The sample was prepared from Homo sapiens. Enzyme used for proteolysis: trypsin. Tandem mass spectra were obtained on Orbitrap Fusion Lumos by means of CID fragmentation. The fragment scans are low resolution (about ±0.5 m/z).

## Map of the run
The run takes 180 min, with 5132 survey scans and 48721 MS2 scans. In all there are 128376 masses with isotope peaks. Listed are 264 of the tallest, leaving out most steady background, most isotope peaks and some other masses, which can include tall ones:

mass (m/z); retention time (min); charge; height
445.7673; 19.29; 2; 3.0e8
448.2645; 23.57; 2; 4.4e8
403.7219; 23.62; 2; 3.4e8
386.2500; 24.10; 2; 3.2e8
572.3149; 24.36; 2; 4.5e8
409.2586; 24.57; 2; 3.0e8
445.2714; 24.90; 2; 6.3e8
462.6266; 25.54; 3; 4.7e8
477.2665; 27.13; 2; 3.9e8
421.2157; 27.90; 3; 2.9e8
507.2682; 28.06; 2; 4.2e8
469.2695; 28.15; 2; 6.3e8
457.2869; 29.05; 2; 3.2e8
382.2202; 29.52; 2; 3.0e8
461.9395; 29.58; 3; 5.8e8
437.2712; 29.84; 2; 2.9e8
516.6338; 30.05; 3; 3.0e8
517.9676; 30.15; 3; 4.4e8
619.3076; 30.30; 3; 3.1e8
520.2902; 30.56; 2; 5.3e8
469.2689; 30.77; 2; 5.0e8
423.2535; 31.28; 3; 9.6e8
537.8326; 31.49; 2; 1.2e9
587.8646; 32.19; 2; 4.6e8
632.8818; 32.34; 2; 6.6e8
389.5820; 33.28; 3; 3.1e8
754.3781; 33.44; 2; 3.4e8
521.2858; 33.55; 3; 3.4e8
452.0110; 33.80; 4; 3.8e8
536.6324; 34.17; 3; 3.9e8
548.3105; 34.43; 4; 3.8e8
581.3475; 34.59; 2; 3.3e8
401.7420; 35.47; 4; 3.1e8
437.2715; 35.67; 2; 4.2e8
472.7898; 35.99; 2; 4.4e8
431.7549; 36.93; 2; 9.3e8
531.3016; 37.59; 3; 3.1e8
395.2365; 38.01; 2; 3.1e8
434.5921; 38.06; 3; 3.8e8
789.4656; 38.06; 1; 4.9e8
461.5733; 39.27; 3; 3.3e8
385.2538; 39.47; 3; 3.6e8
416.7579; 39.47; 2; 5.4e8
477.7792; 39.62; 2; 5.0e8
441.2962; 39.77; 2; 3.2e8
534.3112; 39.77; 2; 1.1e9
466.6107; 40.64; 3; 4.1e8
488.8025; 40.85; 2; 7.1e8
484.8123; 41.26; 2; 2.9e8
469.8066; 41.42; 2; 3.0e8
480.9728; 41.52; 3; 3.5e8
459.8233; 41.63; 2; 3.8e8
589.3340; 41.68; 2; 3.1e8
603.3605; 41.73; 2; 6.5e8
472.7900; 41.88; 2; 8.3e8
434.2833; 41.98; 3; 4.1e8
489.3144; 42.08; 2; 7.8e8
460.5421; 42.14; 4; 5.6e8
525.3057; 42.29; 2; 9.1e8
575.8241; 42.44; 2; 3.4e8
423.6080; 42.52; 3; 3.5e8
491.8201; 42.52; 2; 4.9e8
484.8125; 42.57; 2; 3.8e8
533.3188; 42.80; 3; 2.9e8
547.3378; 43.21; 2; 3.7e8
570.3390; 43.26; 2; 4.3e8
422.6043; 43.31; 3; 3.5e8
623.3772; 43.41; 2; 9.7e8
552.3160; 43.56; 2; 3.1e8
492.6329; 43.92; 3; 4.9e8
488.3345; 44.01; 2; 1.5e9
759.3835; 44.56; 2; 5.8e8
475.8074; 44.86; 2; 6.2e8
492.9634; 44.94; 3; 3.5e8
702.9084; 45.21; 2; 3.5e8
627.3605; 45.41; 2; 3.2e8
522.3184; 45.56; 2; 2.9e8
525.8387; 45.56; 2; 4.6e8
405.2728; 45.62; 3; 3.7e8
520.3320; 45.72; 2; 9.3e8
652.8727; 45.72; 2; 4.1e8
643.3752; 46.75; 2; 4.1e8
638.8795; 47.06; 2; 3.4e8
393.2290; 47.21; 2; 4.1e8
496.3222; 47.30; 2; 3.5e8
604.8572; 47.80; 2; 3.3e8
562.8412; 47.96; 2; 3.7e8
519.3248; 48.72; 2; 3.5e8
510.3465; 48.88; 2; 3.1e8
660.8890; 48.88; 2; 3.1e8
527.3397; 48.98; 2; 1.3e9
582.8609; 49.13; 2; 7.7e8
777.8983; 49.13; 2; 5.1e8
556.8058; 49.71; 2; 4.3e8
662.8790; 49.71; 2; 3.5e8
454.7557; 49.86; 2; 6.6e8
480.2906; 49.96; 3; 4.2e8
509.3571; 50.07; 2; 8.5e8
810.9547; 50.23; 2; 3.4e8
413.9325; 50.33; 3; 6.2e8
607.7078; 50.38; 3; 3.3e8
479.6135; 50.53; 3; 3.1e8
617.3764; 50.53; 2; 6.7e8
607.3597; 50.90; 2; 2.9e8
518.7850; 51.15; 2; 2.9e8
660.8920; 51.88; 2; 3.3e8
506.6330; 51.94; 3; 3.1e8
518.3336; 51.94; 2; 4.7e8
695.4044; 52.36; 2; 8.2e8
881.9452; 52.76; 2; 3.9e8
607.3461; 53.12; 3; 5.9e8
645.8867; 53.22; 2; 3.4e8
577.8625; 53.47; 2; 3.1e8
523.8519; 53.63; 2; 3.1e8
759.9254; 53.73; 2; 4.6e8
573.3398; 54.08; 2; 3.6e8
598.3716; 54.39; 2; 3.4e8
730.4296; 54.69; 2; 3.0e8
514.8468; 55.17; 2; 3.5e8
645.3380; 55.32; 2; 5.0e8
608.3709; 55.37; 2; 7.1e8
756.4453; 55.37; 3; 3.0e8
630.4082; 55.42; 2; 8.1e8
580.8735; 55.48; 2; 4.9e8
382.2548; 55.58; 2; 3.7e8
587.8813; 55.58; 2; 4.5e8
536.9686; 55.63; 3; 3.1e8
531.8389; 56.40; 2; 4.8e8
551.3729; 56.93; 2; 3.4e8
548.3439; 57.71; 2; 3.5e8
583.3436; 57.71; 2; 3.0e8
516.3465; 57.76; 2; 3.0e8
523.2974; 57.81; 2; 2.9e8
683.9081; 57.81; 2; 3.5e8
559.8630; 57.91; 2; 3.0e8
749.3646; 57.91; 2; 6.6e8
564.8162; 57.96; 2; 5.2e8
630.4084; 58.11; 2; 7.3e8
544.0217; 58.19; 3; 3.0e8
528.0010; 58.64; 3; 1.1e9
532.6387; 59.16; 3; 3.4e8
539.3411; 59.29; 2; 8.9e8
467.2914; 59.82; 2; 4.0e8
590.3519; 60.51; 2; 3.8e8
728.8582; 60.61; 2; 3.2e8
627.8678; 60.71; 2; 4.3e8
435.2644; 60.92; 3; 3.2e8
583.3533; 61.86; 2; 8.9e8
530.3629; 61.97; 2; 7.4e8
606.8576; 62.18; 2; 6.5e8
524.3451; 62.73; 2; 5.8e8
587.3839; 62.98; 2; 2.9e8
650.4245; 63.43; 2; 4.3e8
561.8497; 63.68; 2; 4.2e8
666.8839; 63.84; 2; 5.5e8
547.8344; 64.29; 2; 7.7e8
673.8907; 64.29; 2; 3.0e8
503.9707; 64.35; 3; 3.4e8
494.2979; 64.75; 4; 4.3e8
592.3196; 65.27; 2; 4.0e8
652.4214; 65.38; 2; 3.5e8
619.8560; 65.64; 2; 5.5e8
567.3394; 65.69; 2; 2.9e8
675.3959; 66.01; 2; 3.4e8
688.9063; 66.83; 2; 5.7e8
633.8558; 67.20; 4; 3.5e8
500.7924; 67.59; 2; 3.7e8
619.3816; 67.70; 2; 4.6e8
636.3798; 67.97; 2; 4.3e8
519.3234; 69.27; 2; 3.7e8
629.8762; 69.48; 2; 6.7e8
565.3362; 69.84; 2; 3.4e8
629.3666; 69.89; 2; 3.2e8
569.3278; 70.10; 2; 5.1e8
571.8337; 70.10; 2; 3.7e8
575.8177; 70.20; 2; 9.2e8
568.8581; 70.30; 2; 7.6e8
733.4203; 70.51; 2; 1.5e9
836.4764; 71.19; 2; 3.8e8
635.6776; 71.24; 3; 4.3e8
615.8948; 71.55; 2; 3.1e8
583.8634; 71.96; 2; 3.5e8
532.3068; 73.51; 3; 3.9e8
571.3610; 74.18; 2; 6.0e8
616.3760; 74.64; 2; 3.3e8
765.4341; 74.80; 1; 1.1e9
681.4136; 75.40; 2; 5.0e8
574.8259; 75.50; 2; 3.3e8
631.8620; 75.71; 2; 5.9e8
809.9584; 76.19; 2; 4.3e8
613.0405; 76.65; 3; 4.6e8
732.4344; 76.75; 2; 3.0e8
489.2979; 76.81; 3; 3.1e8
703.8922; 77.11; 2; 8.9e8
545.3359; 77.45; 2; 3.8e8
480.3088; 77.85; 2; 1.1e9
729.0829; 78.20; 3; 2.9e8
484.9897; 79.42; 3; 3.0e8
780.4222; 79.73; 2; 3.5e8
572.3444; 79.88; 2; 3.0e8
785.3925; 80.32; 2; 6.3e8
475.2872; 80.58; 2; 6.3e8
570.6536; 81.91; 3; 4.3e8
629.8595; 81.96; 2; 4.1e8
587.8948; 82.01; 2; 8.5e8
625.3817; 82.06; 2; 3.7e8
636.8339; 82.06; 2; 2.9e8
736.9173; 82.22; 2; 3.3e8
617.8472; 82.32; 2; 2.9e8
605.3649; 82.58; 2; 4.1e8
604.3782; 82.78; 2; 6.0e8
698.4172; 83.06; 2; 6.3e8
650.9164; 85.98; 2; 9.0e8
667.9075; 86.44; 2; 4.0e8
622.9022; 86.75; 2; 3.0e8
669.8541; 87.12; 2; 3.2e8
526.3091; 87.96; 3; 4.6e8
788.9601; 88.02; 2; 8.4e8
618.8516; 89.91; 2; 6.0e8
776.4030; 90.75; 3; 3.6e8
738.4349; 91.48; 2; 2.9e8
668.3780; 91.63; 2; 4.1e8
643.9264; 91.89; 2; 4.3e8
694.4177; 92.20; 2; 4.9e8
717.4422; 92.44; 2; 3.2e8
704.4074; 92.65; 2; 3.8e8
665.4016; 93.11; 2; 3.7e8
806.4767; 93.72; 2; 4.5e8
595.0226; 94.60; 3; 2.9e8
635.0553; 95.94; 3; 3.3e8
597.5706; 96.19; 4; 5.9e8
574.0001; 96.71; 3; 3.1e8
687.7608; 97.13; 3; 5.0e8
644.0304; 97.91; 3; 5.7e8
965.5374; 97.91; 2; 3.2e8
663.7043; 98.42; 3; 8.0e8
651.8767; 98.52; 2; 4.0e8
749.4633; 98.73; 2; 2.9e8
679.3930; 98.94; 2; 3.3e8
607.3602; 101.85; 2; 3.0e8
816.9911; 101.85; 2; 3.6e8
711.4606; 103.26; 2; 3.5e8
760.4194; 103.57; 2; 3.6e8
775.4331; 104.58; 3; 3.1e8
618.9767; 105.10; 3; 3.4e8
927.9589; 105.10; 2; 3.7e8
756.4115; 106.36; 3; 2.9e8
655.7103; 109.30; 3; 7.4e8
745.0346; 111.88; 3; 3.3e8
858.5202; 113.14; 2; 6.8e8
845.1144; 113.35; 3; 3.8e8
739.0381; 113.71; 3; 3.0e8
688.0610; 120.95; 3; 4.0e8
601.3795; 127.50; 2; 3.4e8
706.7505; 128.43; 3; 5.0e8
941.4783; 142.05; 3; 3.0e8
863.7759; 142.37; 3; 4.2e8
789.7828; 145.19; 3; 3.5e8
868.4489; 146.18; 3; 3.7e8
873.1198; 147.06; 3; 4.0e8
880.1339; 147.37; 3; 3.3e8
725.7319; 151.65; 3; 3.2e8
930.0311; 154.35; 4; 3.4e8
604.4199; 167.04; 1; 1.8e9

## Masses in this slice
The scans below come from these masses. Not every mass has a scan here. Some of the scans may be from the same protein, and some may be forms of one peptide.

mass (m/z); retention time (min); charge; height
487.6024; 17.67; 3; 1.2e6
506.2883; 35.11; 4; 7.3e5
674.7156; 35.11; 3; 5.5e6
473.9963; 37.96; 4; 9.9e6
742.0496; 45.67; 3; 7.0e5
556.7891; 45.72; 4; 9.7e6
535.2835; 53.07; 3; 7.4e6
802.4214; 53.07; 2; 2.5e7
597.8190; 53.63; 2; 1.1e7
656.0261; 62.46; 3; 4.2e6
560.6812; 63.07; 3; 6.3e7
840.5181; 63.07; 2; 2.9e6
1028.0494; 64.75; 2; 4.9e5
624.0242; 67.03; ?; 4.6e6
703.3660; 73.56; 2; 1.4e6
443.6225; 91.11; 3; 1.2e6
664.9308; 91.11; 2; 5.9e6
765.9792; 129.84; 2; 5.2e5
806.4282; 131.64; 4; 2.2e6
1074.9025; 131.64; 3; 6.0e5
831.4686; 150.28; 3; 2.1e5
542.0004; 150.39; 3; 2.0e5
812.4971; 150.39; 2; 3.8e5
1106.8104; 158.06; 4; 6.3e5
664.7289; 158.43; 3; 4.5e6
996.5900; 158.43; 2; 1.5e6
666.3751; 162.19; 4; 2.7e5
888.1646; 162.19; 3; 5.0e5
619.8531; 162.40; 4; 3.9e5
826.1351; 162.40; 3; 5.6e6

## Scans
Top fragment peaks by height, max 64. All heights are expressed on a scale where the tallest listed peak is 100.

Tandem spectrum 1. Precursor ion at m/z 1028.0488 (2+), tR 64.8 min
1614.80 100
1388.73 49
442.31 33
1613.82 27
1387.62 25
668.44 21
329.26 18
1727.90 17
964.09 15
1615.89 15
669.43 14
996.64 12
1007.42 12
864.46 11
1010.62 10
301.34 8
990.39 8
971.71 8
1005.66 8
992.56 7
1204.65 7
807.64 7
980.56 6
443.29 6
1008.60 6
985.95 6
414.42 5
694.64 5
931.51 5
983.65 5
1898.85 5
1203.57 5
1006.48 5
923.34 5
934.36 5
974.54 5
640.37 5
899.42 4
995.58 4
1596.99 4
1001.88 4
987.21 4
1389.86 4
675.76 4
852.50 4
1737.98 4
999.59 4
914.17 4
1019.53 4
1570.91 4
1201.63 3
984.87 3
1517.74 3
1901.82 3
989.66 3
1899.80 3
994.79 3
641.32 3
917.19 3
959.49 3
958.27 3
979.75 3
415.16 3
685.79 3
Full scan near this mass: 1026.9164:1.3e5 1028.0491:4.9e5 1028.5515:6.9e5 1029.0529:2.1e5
Peak annotations: y9 1005.66, y11 +PT 1203.57, y13 +PS 1387.62, y15 +PE 1613.82, y15(2+) 807.64, b1 +(tmt)-V 329.26, b2 +I 442.31, b4 +PE 668.44, b6 +PS 852.50, b7-H2O 931.51, a1 301.34, a2 414.42, a4 640.37, b2 13C 443.29, y9 13C 1006.48
Possible sequences:
- (tmt)-VIPEPSPTSQTIQEGSR	tentative, 60%
Protein: Eukaryotic translation initiation factor 2D (EIF2D, P41214), if the peptide is right

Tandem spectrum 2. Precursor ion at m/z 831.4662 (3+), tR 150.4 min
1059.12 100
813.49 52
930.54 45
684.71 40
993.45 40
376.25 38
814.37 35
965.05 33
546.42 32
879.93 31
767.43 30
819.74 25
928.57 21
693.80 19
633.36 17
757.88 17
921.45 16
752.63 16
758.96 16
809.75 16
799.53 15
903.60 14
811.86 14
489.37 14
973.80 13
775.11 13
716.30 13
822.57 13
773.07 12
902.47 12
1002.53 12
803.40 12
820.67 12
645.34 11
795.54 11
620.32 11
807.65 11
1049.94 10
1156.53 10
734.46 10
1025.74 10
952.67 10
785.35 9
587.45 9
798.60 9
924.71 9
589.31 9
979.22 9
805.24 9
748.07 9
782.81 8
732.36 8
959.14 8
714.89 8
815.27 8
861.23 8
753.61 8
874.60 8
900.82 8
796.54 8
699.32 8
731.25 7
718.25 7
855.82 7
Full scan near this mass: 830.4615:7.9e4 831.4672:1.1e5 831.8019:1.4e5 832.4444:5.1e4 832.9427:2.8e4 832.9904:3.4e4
Peak annotations: y1 +K(tmt) 376.25, y2 +L 489.37, y3 +G 546.42, y4 +S 633.36, y5 +T 734.46, b16(2+) 879.93, b17(2+) +T 930.54, b19(2+) +SG 1002.53, b20(2+) +L 1059.12, b13-H2O(2+) 684.71, b18-H2O(2+) 965.05, b19-H2O(2+) 993.45, b14(2+) or y12(2+) 757.88
Possible sequences:
- (tmt)-APVAIGVAAM(ox)STAEMLTSGLK(tmt)	tentative, 50%
- (tmt)-APVAIGVAAMSTAEM(ox)LTSGLK(tmt)	doubtful, 35%
The doubt is over which residue is modified.
Protein: Eukaryotic translation initiation factor 2D (EIF2D, P41214)

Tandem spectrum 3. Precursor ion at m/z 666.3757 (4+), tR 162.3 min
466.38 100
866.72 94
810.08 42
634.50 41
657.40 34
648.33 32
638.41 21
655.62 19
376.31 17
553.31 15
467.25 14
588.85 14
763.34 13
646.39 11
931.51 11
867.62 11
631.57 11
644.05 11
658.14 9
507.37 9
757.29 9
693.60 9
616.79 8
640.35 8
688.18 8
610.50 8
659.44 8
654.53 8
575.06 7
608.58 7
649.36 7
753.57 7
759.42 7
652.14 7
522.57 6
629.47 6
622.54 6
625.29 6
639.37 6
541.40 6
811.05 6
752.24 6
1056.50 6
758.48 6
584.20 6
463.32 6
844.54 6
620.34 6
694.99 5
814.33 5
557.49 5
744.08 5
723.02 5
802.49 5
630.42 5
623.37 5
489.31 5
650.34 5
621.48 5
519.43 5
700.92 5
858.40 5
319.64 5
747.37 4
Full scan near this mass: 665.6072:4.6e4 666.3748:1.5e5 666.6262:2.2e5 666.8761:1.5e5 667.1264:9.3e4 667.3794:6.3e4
Peak annotations: y1 +K(tmt) 376.31, y2 +M 507.37, y3 +M 638.41, y6 +PPV 931.51, y6(2+) 466.38, y10(2+) 700.92, b12(2+) 753.57, b13(2+) +L 810.08, b14(2+) +I 866.72, y2-H2O 489.31, y3-H2O 620.34, b4-H2O 640.35, y3 13C 639.37
Possible sequences:
- (tmt)-MPSLFISGLSDQLIPPVMMK(tmt)	fairly confident, 90%
Protein: Protein ABHD13 (ABHD13, Q7L211)

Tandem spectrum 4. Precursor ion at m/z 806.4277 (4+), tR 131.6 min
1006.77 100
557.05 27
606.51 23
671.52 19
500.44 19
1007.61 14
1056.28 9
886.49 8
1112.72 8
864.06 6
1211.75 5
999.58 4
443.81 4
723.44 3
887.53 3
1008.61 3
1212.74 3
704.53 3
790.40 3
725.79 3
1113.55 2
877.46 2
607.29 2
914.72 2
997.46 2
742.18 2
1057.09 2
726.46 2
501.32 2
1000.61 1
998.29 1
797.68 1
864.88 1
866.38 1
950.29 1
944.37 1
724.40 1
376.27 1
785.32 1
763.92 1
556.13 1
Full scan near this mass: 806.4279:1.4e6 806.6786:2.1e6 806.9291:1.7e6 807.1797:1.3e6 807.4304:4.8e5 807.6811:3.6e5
Peak annotations: y10(2+) 725.79, y11(2+) +E 790.40, y12(2+) +F 864.06, y13(2+) +T 914.72, y15(2+) +PS 1006.77, y15(3+) 671.52, y16(2+) +V 1056.28, y16(3+) 704.53, b5 723.44, b6 +Y 886.49, b6(2+) 443.81, b7 +I 999.58, b7(2+) 500.44, b8(2+) +L 557.05, b9 +V 1211.75, b9(2+) 606.51, y15-H2O(2+) 997.46, b5 13C 724.40, b6 13C 887.53, b7 13C 1000.61, b9 13C 1212.74
Possible sequences:
- (tmt)-LPPGEYILVPSTFEPNK(tmt)DGDFC(cam)IR	fairly confident, 90%
Protein: Calpain-2 catalytic subunit (CAPN2, P17655)

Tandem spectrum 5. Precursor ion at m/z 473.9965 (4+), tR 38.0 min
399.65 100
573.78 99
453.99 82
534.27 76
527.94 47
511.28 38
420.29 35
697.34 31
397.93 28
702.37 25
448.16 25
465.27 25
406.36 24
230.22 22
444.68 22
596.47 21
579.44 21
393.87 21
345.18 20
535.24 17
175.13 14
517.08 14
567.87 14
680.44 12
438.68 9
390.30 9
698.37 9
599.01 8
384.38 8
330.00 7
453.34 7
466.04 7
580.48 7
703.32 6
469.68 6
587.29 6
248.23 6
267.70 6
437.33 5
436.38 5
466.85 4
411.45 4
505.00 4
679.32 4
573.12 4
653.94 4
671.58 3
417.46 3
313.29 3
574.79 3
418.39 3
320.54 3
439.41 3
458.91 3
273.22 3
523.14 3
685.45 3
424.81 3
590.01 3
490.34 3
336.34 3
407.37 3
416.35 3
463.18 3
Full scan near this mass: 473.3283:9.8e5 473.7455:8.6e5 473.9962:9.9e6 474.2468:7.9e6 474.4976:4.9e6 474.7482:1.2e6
Peak annotations: y1 +R 175.13, y3 +FD 437.33, y4 +P 534.27, y5 +Y 697.34, y6(2+) +K(tmt) 527.94, y7(2+) +H 596.47, y7(3+) 397.93, y8(2+) +D 653.94, b1 +(tmt)-D 345.18, b3 +QN 587.29, b4 +D 702.37, b5(2+) +H 420.29, b6(2+) +K(tmt) 599.01, b6(3+) 399.65, b7(2+) +Y 680.44, b7(3+) 453.99, b10(3+) +PFD 573.78, y4 13C 535.24, y5 13C 698.37, b4 13C 703.32
Possible sequences:
- (tmt)-DQNDHK(tmt)YPFDR	confident, 99%
Protein: WASH complex subunit 4 (WASHC4, Q2M389)

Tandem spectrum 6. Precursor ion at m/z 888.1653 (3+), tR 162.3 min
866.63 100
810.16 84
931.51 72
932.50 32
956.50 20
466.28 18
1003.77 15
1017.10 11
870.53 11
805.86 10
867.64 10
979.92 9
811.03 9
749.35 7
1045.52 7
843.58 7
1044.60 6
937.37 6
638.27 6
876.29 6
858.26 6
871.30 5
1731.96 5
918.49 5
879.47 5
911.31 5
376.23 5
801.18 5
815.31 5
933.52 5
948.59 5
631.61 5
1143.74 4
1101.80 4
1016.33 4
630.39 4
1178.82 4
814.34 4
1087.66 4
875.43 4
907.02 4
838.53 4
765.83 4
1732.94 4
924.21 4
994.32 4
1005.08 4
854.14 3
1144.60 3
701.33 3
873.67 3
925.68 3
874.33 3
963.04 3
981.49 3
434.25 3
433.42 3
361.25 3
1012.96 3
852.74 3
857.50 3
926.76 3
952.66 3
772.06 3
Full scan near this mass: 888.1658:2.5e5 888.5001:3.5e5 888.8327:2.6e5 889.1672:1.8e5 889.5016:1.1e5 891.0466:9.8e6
Same neutral mass as scan 3, in a different charge state and at about the same time. Recurring here: that scan's b13(2+), b14(2+), y1, y3, y6 and y6(2+).
Peak annotations: y1 +K(tmt) 376.23, y3 +MM 638.27, y6 +PPV 931.51, y6(2+) 466.28, b1 +(tmt)-M 361.25, b6 918.49, b13(2+) 810.16, b14 +I 1731.96, b14(2+) 866.63, b17(2+) +PPV 1012.96, b14-H2O(2+) 857.50, a4 630.39, y6 13C 932.50, b14 13C 1732.94
Possible sequences:
- (tmt)-MPSLFISGLSDQLIPPVMMK(tmt)	confident, 99%
Protein: Protein ABHD13 (ABHD13, Q7L211)

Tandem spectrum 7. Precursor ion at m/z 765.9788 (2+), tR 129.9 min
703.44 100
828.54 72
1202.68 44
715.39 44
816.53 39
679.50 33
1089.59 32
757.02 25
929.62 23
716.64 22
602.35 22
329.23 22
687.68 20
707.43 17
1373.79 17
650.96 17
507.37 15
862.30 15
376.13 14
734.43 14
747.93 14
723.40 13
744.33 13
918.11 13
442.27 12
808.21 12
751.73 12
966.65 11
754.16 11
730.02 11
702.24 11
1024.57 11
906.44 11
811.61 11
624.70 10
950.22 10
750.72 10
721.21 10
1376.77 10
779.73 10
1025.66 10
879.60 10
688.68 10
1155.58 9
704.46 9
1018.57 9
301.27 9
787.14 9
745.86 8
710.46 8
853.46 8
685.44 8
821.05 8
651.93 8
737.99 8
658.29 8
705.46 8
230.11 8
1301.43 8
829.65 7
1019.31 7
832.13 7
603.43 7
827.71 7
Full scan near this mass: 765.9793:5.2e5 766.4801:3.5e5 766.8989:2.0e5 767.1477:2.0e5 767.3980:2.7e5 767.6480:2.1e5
Peak annotations: y1 +K(tmt) 376.13, y2 +M 507.37, y4 +PV 703.44, y5 +L 816.53, y6 +I 929.62, y7 +C(cam) 1089.59, y8 +L 1202.68, b1 +(tmt)-V 329.23, b2 +L 442.27, b3 +C(cam) 602.35, b4 +I 715.39, b5 +L 828.54, b7 +PV 1024.57, b8 +M 1155.58, y4-H2O 685.44, a1 301.27, precursor-H2O(2+) 757.02, b3 13C 603.43, y4 13C 704.46, b5 13C 829.65
Possible sequences:
- (tmt)-VLC(cam)ILPVMK(tmt)	confident, 99%
Protein: 52 kDa repressor of the inhibitor of the protein kinase (THAP12, O43422)

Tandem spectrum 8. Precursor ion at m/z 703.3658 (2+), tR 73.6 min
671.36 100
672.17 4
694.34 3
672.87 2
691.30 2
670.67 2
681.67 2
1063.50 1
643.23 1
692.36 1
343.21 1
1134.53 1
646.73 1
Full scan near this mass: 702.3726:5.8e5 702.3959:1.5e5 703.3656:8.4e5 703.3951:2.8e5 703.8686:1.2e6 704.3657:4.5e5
Peak annotations: b1 +(tmt)-I 343.21, b7 1134.53, precursor-H2O(2+) 694.34
Possible sequences:
- (tmt)-IIM(ox)C(cam)AWNPR	fairly confident, 90%
Protein: Thymidylate synthase (TYMS, P04818)

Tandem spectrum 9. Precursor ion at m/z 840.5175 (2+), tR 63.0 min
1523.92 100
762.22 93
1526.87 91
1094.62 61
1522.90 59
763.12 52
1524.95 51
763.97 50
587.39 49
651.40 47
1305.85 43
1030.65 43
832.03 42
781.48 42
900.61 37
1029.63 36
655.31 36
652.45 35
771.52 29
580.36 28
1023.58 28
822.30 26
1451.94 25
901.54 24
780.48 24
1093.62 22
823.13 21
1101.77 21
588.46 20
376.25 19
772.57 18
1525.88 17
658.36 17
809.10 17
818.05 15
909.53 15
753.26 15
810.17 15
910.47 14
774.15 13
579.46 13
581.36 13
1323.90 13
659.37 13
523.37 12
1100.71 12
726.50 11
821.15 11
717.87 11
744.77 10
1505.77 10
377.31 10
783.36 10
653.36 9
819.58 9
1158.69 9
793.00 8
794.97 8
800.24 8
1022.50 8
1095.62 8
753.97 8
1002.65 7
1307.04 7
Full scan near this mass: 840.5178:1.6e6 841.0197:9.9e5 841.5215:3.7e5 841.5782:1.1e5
Peak annotations: y1 +K(tmt) 376.25, y2 +F 523.37, y3 +G 580.36, y4 +A 651.40, y5 +E 780.48, y6 +E 909.53, y7 +L 1022.50, y8 +A 1093.62, b1 +(tmt)-K(tmt) 587.39, b2 +A 658.36, b3 +L 771.52, b4 +E 900.61, b5 +E 1029.63, b6 +A 1100.71, b7(2+) +G 579.46, y3 13C 581.36, b1 13C 588.46, b3 13C 772.57, b4 13C 901.54
Possible sequences:
- (tmt)-K(tmt)ALEEAGFK(tmt)	confident, 99%
Protein: Calpain-2 catalytic subunit (CAPN2, P17655)

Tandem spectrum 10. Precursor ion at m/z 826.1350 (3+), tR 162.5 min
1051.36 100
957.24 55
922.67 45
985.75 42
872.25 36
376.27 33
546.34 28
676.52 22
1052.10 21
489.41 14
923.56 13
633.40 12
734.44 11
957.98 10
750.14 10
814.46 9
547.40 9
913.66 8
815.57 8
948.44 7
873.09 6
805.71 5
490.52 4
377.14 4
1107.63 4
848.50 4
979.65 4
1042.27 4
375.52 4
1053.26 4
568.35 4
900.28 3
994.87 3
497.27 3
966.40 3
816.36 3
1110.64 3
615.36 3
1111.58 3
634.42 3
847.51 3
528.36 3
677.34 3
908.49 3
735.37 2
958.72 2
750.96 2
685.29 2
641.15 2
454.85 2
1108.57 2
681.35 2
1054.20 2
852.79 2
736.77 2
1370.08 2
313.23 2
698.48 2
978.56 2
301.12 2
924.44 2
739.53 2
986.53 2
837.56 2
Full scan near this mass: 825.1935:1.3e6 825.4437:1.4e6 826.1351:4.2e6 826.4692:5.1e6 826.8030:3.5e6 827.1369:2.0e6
Peak annotations: y1 +K(tmt) 376.27, y2 +L 489.41, y3 +G 546.34, y4 +S 633.40, y5 +T 734.44, y6 +L 847.51, y7 +M 978.56, y8 +E 1107.63, b3 +(tmt)-APV 497.27, b4 +A 568.35, b5 +I 681.35, b7 +GV 837.56, b8 +A 908.49, b9 +A 979.65, b10 +M 1110.64, b13(2+) +STA 685.29, b14(2+) +E 750.14, b16(2+) +ML 872.25, b17(2+) +T 922.67, b20(2+) +SGL 1051.36, y3-H2O 528.36, y4-H2O 615.36, b13-H2O(2+) 676.52, b17-H2O(2+) 913.66, b18-H2O(2+) 957.24, b19-H2O(2+) 985.75, y1 13C 377.14, y2 13C 490.52, y3 13C 547.40, y4 13C 634.42, y5 13C 735.37, y8 13C 1108.57
Possible sequences:
- (tmt)-APVAIGVAAMSTAEMLTSGLK(tmt)	confident, 99%
Protein: Eukaryotic translation initiation factor 2D (EIF2D, P41214)

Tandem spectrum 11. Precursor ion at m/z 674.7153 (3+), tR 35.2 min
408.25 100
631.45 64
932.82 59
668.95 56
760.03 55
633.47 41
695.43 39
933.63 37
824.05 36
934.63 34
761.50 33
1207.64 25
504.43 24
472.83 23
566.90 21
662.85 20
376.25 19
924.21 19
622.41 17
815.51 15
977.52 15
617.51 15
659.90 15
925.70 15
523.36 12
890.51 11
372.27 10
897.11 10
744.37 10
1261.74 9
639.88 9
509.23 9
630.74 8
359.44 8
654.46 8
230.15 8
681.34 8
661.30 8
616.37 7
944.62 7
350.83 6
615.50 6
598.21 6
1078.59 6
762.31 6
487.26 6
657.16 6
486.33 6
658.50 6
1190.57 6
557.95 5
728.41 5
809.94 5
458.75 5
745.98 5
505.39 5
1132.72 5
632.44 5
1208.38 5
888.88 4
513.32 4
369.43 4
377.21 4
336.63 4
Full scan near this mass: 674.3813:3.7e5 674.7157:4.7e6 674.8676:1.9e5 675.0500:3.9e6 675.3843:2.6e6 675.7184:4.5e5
Peak annotations: y1 +K(tmt) 376.25, y2 +Q 504.43, y3 +E 633.47, y4 +Q 761.50, y5 +E 890.51, y6 +S 977.52, y7 +T 1078.59, y8 +E 1207.64, b2(2+) +(tmt)-K(tmt)I 350.83, b3 +D 815.51, b3(2+) 408.25, b4 +E 944.62, b4(2+) 472.83, b5(2+) +T 523.36, b6 +S 1132.72, b6(2+) 566.90, b7 +E 1261.74, b7(2+) 631.45, b8(2+) +Q 695.43, b9(2+) +E 760.03, b10(2+) +Q 824.05, y2-H2O 486.33, y2-NH3 487.26, y3-H2O 615.50, y3-NH3 616.37, y4-NH3 744.37, y8-NH3 1190.57, b6-H2O(2+) 557.95, b7-H2O(2+) 622.41, precursor-H2O(3+) 668.95, y1 13C 377.21, y2 13C 505.39, y4 13C 762.31
Possible sequences:
- (tmt)-K(tmt)IDETSEQEQK(tmt)	confident, 99%
Protein: 52 kDa repressor of the inhibitor of the protein kinase (THAP12, O43422)

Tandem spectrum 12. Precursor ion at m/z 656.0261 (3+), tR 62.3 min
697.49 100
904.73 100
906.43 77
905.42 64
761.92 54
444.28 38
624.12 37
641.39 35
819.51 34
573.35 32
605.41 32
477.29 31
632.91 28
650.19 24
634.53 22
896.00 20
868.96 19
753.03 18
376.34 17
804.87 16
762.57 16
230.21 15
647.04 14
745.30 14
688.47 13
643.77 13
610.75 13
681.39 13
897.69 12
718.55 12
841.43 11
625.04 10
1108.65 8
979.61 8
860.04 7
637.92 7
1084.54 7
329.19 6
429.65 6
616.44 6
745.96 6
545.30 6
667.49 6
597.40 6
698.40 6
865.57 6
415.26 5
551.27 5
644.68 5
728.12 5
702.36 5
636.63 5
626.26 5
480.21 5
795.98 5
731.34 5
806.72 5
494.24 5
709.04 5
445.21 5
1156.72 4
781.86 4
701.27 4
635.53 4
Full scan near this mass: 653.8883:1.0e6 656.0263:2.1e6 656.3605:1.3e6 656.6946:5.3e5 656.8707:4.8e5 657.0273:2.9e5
Peak annotations: y1 +K(tmt) 376.34, y2 +T 477.29, y3 +Q 605.41, y4 +L 718.55, y5 +F 865.57, y6 +N 979.61, y7 +E 1108.65, y8(2+) +R 632.91, y9(2+) +E 697.49, y10(2+) +E 761.92, y11(2+) +D 819.51, b1 +(tmt)-V 329.19, b2 +D 444.28, b3 +E 573.35, b4 +E 702.36, b6(2+) +RE 494.24, b7(2+) +N 551.27, b9(2+) +FL 681.39, b10(2+) +Q 745.30, b11(2+) +T 795.98, y9-H2O(2+) 688.47, y10-H2O(2+) 753.03, b5-NH3 841.43, b7-NH3 1084.54, a3 545.30, precursor-H2O(3+) 650.19, b2 13C 445.21
Possible sequences:
- (tmt)-VDEERENFLQTK(tmt)	confident, 99%
Protein: Large ribosomal subunit protein uL1m (MRPL1, Q9BYD6)

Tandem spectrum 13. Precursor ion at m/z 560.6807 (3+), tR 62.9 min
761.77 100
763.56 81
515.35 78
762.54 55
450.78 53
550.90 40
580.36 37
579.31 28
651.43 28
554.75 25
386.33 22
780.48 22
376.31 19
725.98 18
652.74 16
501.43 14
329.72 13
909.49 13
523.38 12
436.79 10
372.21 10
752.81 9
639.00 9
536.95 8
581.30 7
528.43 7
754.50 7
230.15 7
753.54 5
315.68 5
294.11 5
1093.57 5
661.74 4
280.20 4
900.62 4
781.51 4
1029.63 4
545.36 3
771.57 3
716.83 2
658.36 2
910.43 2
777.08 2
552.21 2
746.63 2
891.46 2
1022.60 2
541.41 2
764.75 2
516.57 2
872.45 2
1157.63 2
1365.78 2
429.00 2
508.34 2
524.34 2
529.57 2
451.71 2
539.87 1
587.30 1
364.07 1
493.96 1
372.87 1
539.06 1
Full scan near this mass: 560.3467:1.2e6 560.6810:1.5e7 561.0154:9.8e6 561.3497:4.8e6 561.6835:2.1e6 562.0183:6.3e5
Same neutral mass as scan 9, at another charge and at about the same time. The peaks in common include scan 9's y1, y2, y3, y4, y5, y6, y7 and y8.
Peak annotations: y1 +K(tmt) 376.31, y2 +F 523.38, y3 +G 580.36, y4 +A 651.43, y5 +E 780.48, y6 +E 909.49, y7 +L 1022.60, y8 +A 1093.57, b2 +(tmt)-K(tmt)A 658.36, b2(2+) 329.72, b3 +L 771.57, b3(2+) 386.33, b4 +E 900.62, b4(2+) 450.78, b5 +E 1029.63, b5(2+) 515.35, b6(2+) +A 550.90, b7(2+) +G 579.31, b8(2+) +F 652.74, y6-H2O 891.46, b3-H2O 753.54, b3-NH3 754.50, precursor-H2O(3+) 554.75, y2 13C 524.34, y3 13C 581.30, y5 13C 781.51, y6 13C 910.43
Possible sequences:
- (tmt)-K(tmt)ALEEAGFK(tmt)	confident, 99%
Protein: Calpain-2 catalytic subunit (CAPN2, P17655)

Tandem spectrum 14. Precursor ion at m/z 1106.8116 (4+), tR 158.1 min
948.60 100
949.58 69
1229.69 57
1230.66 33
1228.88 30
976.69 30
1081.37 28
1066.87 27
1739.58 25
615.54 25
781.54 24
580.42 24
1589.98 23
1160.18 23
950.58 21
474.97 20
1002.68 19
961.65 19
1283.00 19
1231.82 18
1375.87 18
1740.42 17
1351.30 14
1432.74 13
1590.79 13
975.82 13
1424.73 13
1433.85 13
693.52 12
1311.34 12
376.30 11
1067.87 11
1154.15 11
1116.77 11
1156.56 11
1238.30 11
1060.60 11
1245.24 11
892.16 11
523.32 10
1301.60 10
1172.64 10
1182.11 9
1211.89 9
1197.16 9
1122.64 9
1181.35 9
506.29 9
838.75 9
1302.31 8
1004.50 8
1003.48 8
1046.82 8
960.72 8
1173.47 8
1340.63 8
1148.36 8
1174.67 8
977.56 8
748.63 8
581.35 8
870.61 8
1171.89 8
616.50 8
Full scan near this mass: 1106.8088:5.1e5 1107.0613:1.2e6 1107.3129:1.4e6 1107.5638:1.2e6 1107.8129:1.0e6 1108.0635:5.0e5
Peak annotations: y1 +K(tmt) 376.30, y2 +F 523.32, y3 +G 580.42, y4 +L 693.52, y7 +PSA 948.60, y7(2+) 474.97, y10 +PAI 1229.69, y10(2+) 615.54, y14(2+) 838.75, y21(2+) 1211.89, b2 +(tmt)-YL 506.29, b18(2+) 1181.35, b20(2+) +LF 1311.34, b22(2+) +QD 1432.74, b18-H2O(2+) 1171.89, b19-H2O(2+) 1228.88, b20-H2O(2+) 1302.31, b10(2+) or b4 748.63, b15(2+) or y27(3+) 1066.87, y3 13C 581.35, y7 13C 949.58, y10 13C 1230.66
Possible sequences:
- (tmt)-YLNQDYEALRNEC(triox)LEAGTLFQDPSFPAIPSALGFK(tmt)	doubtful, 30%
Protein: Calpain-2 catalytic subunit (CAPN2, P17655), if the peptide is right

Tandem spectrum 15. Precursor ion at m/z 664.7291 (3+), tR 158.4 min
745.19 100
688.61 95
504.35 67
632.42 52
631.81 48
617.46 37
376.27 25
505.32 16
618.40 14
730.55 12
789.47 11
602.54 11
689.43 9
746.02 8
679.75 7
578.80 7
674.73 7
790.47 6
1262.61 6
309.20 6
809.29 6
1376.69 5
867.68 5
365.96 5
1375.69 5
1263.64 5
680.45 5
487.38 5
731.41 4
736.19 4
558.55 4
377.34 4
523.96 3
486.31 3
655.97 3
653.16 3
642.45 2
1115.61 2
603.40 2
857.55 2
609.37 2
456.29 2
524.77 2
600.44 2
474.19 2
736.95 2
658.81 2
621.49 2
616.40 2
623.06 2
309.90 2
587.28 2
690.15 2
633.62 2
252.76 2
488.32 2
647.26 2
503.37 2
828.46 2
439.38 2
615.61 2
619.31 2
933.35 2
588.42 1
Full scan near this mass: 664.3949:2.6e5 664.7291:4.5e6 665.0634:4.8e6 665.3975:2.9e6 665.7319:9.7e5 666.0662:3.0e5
Peak annotations: y1 +K(tmt) 376.27, y2 +Q 504.35, y3 +I 617.46, y3(2+) 309.20, y4 +L 730.55, y4(2+) 365.96, y8(2+) 602.54, b2 +(tmt)-II 456.29, b3 +W 642.45, b4 +F 789.47, b7 +PDN 1115.61, b7(2+) 558.55, b8 +F 1262.61, b8(2+) 631.81, b9 +L 1375.69, b9(2+) 688.61, b10(2+) +I 745.19, b11(2+) +Q 809.29, y2-H2O 486.31, y1 13C 377.34, y2 13C 505.32, y3 13C 618.40, y4 13C 731.41, b4 13C 790.47, b8 13C 1263.64, b9 13C 1376.69
Possible sequences:
- (tmt)-IIWFPDNFLIQK(tmt)	confident, 99%
Protein: WASH complex subunit 4 (WASHC4, Q2M389)

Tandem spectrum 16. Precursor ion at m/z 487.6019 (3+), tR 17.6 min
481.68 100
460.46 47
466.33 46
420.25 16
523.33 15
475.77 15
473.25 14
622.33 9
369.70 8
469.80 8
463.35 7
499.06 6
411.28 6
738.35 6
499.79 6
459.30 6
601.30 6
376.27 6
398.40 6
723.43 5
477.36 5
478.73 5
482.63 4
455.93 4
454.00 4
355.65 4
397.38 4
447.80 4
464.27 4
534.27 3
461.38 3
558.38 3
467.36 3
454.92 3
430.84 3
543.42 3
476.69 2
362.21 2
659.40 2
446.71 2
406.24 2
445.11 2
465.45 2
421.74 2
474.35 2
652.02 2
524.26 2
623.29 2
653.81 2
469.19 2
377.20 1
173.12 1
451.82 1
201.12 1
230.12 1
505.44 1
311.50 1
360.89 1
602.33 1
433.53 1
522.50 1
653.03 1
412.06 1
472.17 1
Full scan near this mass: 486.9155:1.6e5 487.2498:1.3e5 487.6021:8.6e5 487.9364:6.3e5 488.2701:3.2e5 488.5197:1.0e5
Peak annotations: y1 +K(tmt) 376.27, y2 +M(ox) 523.33, y3 +V 622.33, y4 +T 723.43, y4(2+) 362.21, y5(2+) +H 430.84, b2 +(tmt)-NE 473.25, b3 +Q 601.30, b4 +H 738.35, b4(2+) 369.70, b5(2+) +T 420.25, b6(2+) +V 469.80, b7(2+) +M(ox) 543.42, precursor-H2O(3+) 481.68, y1 13C 377.20, b2 13C 474.35, y2 13C 524.26, b3 13C 602.33, y3 13C 623.29
Possible sequences:
- (tmt)-NEQHTVM(ox)K(tmt)	confident, 99%
Protein: Eukaryotic translation initiation factor 2D (EIF2D, P41214)

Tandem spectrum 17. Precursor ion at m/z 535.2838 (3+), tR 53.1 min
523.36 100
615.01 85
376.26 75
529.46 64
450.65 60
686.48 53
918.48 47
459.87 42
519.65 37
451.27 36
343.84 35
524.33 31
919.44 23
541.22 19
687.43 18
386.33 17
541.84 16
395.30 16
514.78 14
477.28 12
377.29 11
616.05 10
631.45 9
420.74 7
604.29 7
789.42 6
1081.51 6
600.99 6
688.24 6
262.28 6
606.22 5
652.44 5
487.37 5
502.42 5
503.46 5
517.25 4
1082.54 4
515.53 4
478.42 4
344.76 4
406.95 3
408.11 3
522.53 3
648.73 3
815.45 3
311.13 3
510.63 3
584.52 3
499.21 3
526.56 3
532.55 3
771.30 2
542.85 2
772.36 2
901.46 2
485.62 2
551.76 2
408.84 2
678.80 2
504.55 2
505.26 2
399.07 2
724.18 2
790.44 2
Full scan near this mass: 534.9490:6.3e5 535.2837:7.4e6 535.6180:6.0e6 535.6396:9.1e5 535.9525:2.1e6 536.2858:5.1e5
Peak annotations: y1 +K(tmt) 376.26, y2 +F 523.36, y3 +Y 686.48, y3(2+) 343.84, y4 +E 815.45, y6(2+) +GT 487.37, y7(2+) +E 551.76, b3 +(tmt)-NSA 502.42, b4 +E 631.45, b6 +GT 789.42, b6(2+) 395.30, b7 +E 918.48, b7(2+) 459.87, b8 +Y 1081.51, b8(2+) 541.22, b9(2+) +F 615.01, b6-H2O(2+) 386.33, b7-NH3 901.46, b7-H2O(2+) 450.65, precursor-H2O(3+) 529.46, y1 13C 377.29, y2 13C 524.33, y3 13C 687.43, b6 13C 790.44, b7 13C 919.44, b8 13C 1082.54
Possible sequences:
- (tmt)-NSAEGTEYFK(tmt)	confident, 99%
Protein: WASH complex subunit 4 (WASHC4, Q2M389)

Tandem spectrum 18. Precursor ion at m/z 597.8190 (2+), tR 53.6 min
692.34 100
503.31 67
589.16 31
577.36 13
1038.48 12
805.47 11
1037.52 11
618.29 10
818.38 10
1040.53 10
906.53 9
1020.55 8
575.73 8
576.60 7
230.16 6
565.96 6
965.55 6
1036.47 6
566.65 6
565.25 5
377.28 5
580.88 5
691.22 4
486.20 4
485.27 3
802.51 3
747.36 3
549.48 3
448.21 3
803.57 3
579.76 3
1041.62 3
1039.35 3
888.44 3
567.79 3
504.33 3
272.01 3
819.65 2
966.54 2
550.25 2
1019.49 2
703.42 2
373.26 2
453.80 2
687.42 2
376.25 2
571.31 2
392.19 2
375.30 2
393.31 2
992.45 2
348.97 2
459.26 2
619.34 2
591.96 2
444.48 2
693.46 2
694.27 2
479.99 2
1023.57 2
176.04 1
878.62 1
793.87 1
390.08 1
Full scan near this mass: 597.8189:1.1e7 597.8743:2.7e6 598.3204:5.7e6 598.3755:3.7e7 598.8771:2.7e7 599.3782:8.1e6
Peak annotations: y4 503.31, y5 +D 618.29, y6 +E 747.36, y7 +A 818.38, b1 +(tmt)-F 377.28, b2 +A 448.21, b3 +E 577.36, b4 +D 692.34, b5 +L 805.47, b6 +T 906.53, b7 +N 1020.55, y3-NH3 373.26, y4-H2O 485.27, y4-NH3 486.20, b6-H2O 888.44, a3 549.48, precursor-H2O(2+) 589.16, y4 13C 504.33, y5 13C 619.34, b4 13C 693.46
Possible sequences:
- (tmt)-FAEDLTNR	confident, 99%
Protein: WASH complex subunit 4 (WASHC4, Q2M389)

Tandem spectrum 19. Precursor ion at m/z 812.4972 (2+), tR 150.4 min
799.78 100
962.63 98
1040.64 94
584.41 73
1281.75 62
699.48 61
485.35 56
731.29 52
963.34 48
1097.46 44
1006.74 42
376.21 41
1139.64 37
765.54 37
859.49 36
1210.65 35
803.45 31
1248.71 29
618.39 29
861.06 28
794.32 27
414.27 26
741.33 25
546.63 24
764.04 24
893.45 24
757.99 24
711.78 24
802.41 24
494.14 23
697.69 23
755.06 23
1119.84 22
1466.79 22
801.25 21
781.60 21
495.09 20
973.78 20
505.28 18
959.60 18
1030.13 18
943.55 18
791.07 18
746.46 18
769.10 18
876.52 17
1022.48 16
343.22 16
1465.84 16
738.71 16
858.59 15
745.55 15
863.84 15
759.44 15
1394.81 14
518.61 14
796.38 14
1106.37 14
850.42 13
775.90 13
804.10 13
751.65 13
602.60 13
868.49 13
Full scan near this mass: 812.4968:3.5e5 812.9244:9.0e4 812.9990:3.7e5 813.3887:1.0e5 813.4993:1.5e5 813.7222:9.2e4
Peak annotations: y1 +K(tmt) 376.21, y2 +E 505.28, y3 +I 618.39, y4 +F 765.54, y5 +Q 893.45, y6 +F 1040.64, y7 +V 1139.64, y8 +A 1210.65, y9 +A 1281.75, b1 +(tmt)-L 343.22, b2 +A 414.27, b3 +A 485.35, b4 +V 584.41, b6 +FQ 859.49, b9 +FIE 1248.71, y5-NH3 876.52, precursor-H2O(2+) 803.45
Possible sequences:
- (tmt)-LAAVFQFIEK(tmt)	confident, 99%
Protein: Phospholipid-transporting ATPase IF (ATP11B, Q9Y2G3)

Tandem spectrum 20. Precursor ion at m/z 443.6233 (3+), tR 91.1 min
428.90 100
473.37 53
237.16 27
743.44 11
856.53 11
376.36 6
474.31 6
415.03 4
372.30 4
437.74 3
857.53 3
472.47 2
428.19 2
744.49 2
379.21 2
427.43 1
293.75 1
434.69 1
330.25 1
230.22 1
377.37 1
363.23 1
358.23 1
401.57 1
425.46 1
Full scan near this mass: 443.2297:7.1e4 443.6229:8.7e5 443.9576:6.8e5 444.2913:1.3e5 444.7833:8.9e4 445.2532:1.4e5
Peak annotations: y1 +K(tmt) 376.36, y2 +P 473.37, y2(2+) 237.16, b2 +(tmt)-EL 472.47, b5 +GTL 743.44, b5(2+) 372.30, b6 +I 856.53, b6(2+) 428.90, precursor-H2O(3+) 437.74, y1 13C 377.37, y2 13C 474.31, b5 13C 744.49
Possible sequences:
- (tmt)-ELGTLIPK(tmt)	confident, 98%
Protein: Transcription factor E3 (TFE3, P19532) (or a close relative)

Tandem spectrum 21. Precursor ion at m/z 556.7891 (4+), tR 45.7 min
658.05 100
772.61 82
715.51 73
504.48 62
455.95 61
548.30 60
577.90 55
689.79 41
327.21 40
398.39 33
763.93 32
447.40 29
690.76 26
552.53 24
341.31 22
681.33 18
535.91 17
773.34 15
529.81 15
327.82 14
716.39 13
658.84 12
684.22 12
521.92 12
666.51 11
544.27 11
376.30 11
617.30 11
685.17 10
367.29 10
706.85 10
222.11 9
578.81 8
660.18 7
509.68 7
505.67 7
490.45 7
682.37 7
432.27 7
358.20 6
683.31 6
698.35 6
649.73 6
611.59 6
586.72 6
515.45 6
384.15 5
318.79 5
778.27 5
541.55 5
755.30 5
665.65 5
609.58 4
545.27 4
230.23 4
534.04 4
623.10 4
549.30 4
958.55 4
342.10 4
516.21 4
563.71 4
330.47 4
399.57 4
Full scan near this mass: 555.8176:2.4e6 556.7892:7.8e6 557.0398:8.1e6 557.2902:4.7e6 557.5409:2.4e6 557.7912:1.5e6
Peak annotations: y1 +K(tmt) 376.30, y2(2+) +K(tmt) 367.29, y4(2+) +NC(cam) 504.48, y5(2+) +F 577.90, y6(2+) +C(cam) 658.05, y8(2+) +ND 772.61, b2 +(tmt)-QW 544.27, b3 +H 681.33, b3(2+) 341.31, b4(2+) +N 398.39, b5(2+) +D 455.95, b6(2+) +C(cam) 535.91, b8(2+) +FN 666.51, b10(3+) or y10-H2O(3+) 617.30, y7(2+) or y2-H2O 715.51, precursor-H2O(4+) 552.53, b2 13C 545.27, b3 13C 682.37
Possible sequences:
- (tmt)-QWHNDC(cam)FNC(cam)K(tmt)K(tmt)	confident, 99%
Protein: Four and a half LIM domains protein 2 (FHL2, Q14192)

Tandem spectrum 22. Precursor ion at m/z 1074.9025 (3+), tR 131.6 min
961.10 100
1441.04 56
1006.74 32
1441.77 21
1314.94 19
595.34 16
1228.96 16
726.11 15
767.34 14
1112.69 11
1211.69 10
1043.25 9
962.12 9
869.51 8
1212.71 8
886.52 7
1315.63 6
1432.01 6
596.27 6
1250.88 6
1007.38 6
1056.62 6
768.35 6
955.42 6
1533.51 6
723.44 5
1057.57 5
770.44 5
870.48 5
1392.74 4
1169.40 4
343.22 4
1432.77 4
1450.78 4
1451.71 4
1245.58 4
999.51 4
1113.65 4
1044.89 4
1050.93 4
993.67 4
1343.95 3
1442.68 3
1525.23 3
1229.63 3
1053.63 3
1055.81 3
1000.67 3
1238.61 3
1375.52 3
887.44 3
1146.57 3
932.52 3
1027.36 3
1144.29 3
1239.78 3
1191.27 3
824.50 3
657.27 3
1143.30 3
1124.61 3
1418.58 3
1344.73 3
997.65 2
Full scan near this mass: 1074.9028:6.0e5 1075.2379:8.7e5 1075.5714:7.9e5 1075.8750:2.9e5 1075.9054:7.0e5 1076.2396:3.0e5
Same neutral mass as scan 4, at another charge and at about the same time. Shared peaks include scan 4's b5, b6, b7, b9, y10(2+) and y15(2+).
Peak annotations: y4 595.34, y6 +GD 767.34, y10 1450.78, y10(2+) 726.11, y15(2+) 1006.74, y19(2+) 1250.88, y21(2+) +GE 1343.95, y23(2+) +PP 1441.04, y23(3+) 961.10, b1 +(tmt)-L 343.22, b5 723.44, b6 +Y 886.52, b7 +I 999.51, b8 +L 1112.69, b9 +V 1211.69, b18(2+) 1228.96, b20(2+) +GD 1314.94, b6-NH3 869.51, y4 13C 596.27, y6 13C 768.35, b6-NH3 13C 870.48, b6 13C 887.44, b8 13C 1113.65, b9 13C 1212.71, y10 13C 1451.71
Possible sequences:
- (tmt)-LPPGEYILVPSTFEPNK(tmt)DGDFC(cam)IR	confident, 99%
Protein: Calpain-2 catalytic subunit (CAPN2, P17655)

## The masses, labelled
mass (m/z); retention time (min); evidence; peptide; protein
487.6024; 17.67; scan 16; (tmt)-NEQHTVM(ox)K(tmt); EIF2D
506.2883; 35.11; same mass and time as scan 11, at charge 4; (tmt)-K(tmt)IDETSEQEQK(tmt); THAP12
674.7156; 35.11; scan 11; (tmt)-K(tmt)IDETSEQEQK(tmt); THAP12
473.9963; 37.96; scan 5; (tmt)-DQNDHK(tmt)YPFDR; WASHC4
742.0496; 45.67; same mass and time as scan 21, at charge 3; (tmt)-QWHNDC(cam)FNC(cam)K(tmt)K(tmt); FHL2
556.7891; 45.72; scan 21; (tmt)-QWHNDC(cam)FNC(cam)K(tmt)K(tmt); FHL2
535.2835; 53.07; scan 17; (tmt)-NSAEGTEYFK(tmt); WASHC4
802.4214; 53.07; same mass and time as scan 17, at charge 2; (tmt)-NSAEGTEYFK(tmt); WASHC4
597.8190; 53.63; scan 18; (tmt)-FAEDLTNR; WASHC4
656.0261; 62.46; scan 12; (tmt)-VDEERENFLQTK(tmt); MRPL1
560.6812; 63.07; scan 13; (tmt)-K(tmt)ALEEAGFK(tmt); CAPN2
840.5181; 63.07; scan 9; (tmt)-K(tmt)ALEEAGFK(tmt); CAPN2
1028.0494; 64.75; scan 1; (tmt)-VIPEPSPTSQTIQEGSR (uncertain); EIF2D, if the peptide is right
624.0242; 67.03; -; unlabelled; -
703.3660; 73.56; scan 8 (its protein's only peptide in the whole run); (tmt)-IIM(ox)C(cam)AWNPR; TYMS (rests on one peptide)
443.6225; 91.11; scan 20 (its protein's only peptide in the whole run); (tmt)-ELGTLIPK(tmt); TFE3 (or a close relative) (rests on one peptide)
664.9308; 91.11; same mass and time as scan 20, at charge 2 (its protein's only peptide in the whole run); (tmt)-ELGTLIPK(tmt); TFE3 (or a close relative) (rests on one peptide)
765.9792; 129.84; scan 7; (tmt)-VLC(cam)ILPVMK(tmt); THAP12
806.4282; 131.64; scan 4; (tmt)-LPPGEYILVPSTFEPNK(tmt)DGDFC(cam)IR; CAPN2
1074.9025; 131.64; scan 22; (tmt)-LPPGEYILVPSTFEPNK(tmt)DGDFC(cam)IR; CAPN2
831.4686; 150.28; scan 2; (tmt)-APVAIGVAAM(ox)STAEMLTSGLK(tmt) (site uncertain); EIF2D
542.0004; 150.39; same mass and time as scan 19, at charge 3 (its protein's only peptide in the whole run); (tmt)-LAAVFQFIEK(tmt); ATP11B (rests on one peptide)
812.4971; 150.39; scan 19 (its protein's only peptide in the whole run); (tmt)-LAAVFQFIEK(tmt); ATP11B (rests on one peptide)
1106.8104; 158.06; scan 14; (tmt)-YLNQDYEALRNEC(triox)LEAGTLFQDPSFPAIPSALGFK(tmt) (only a guess); CAPN2, if the peptide is right
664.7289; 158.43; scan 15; (tmt)-IIWFPDNFLIQK(tmt); WASHC4
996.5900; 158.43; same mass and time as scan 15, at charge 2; (tmt)-IIWFPDNFLIQK(tmt); WASHC4
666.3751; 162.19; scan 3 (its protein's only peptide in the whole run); (tmt)-MPSLFISGLSDQLIPPVMMK(tmt); ABHD13 (rests on one peptide)
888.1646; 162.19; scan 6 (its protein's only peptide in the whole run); (tmt)-MPSLFISGLSDQLIPPVMMK(tmt); ABHD13 (rests on one peptide)
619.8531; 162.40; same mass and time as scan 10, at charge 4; (tmt)-APVAIGVAAMSTAEMLTSGLK(tmt); EIF2D
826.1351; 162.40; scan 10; (tmt)-APVAIGVAAMSTAEMLTSGLK(tmt); EIF2D

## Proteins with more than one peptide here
- Scans 2, 10 and 16: 2 peptides of Eukaryotic translation initiation factor 2D (EIF2D, P41214). These scans cover residues 142-162 and 447-454 of its 584 residues. Scan 1 may belong here too.
- Scans 4, 9, 13 and 22: 2 peptides of Calpain-2 catalytic subunit (CAPN2, P17655). These scans cover residues 477-500 and 629-637 of its 700 residues. Scan 14 may belong here too.
- Scans 5, 15, 17 and 18: 4 peptides of WASH complex subunit 4 (WASHC4, Q2M389). These scans cover residues 356-367, 429-436, 878-888 and 983-992 of its 1173 residues.
- Scans 7 and 11: 2 peptides of 52 kDa repressor of the inhibitor of the protein kinase (THAP12, O43422). These scans cover residues 118-128 and 683-691 of its 761 residues.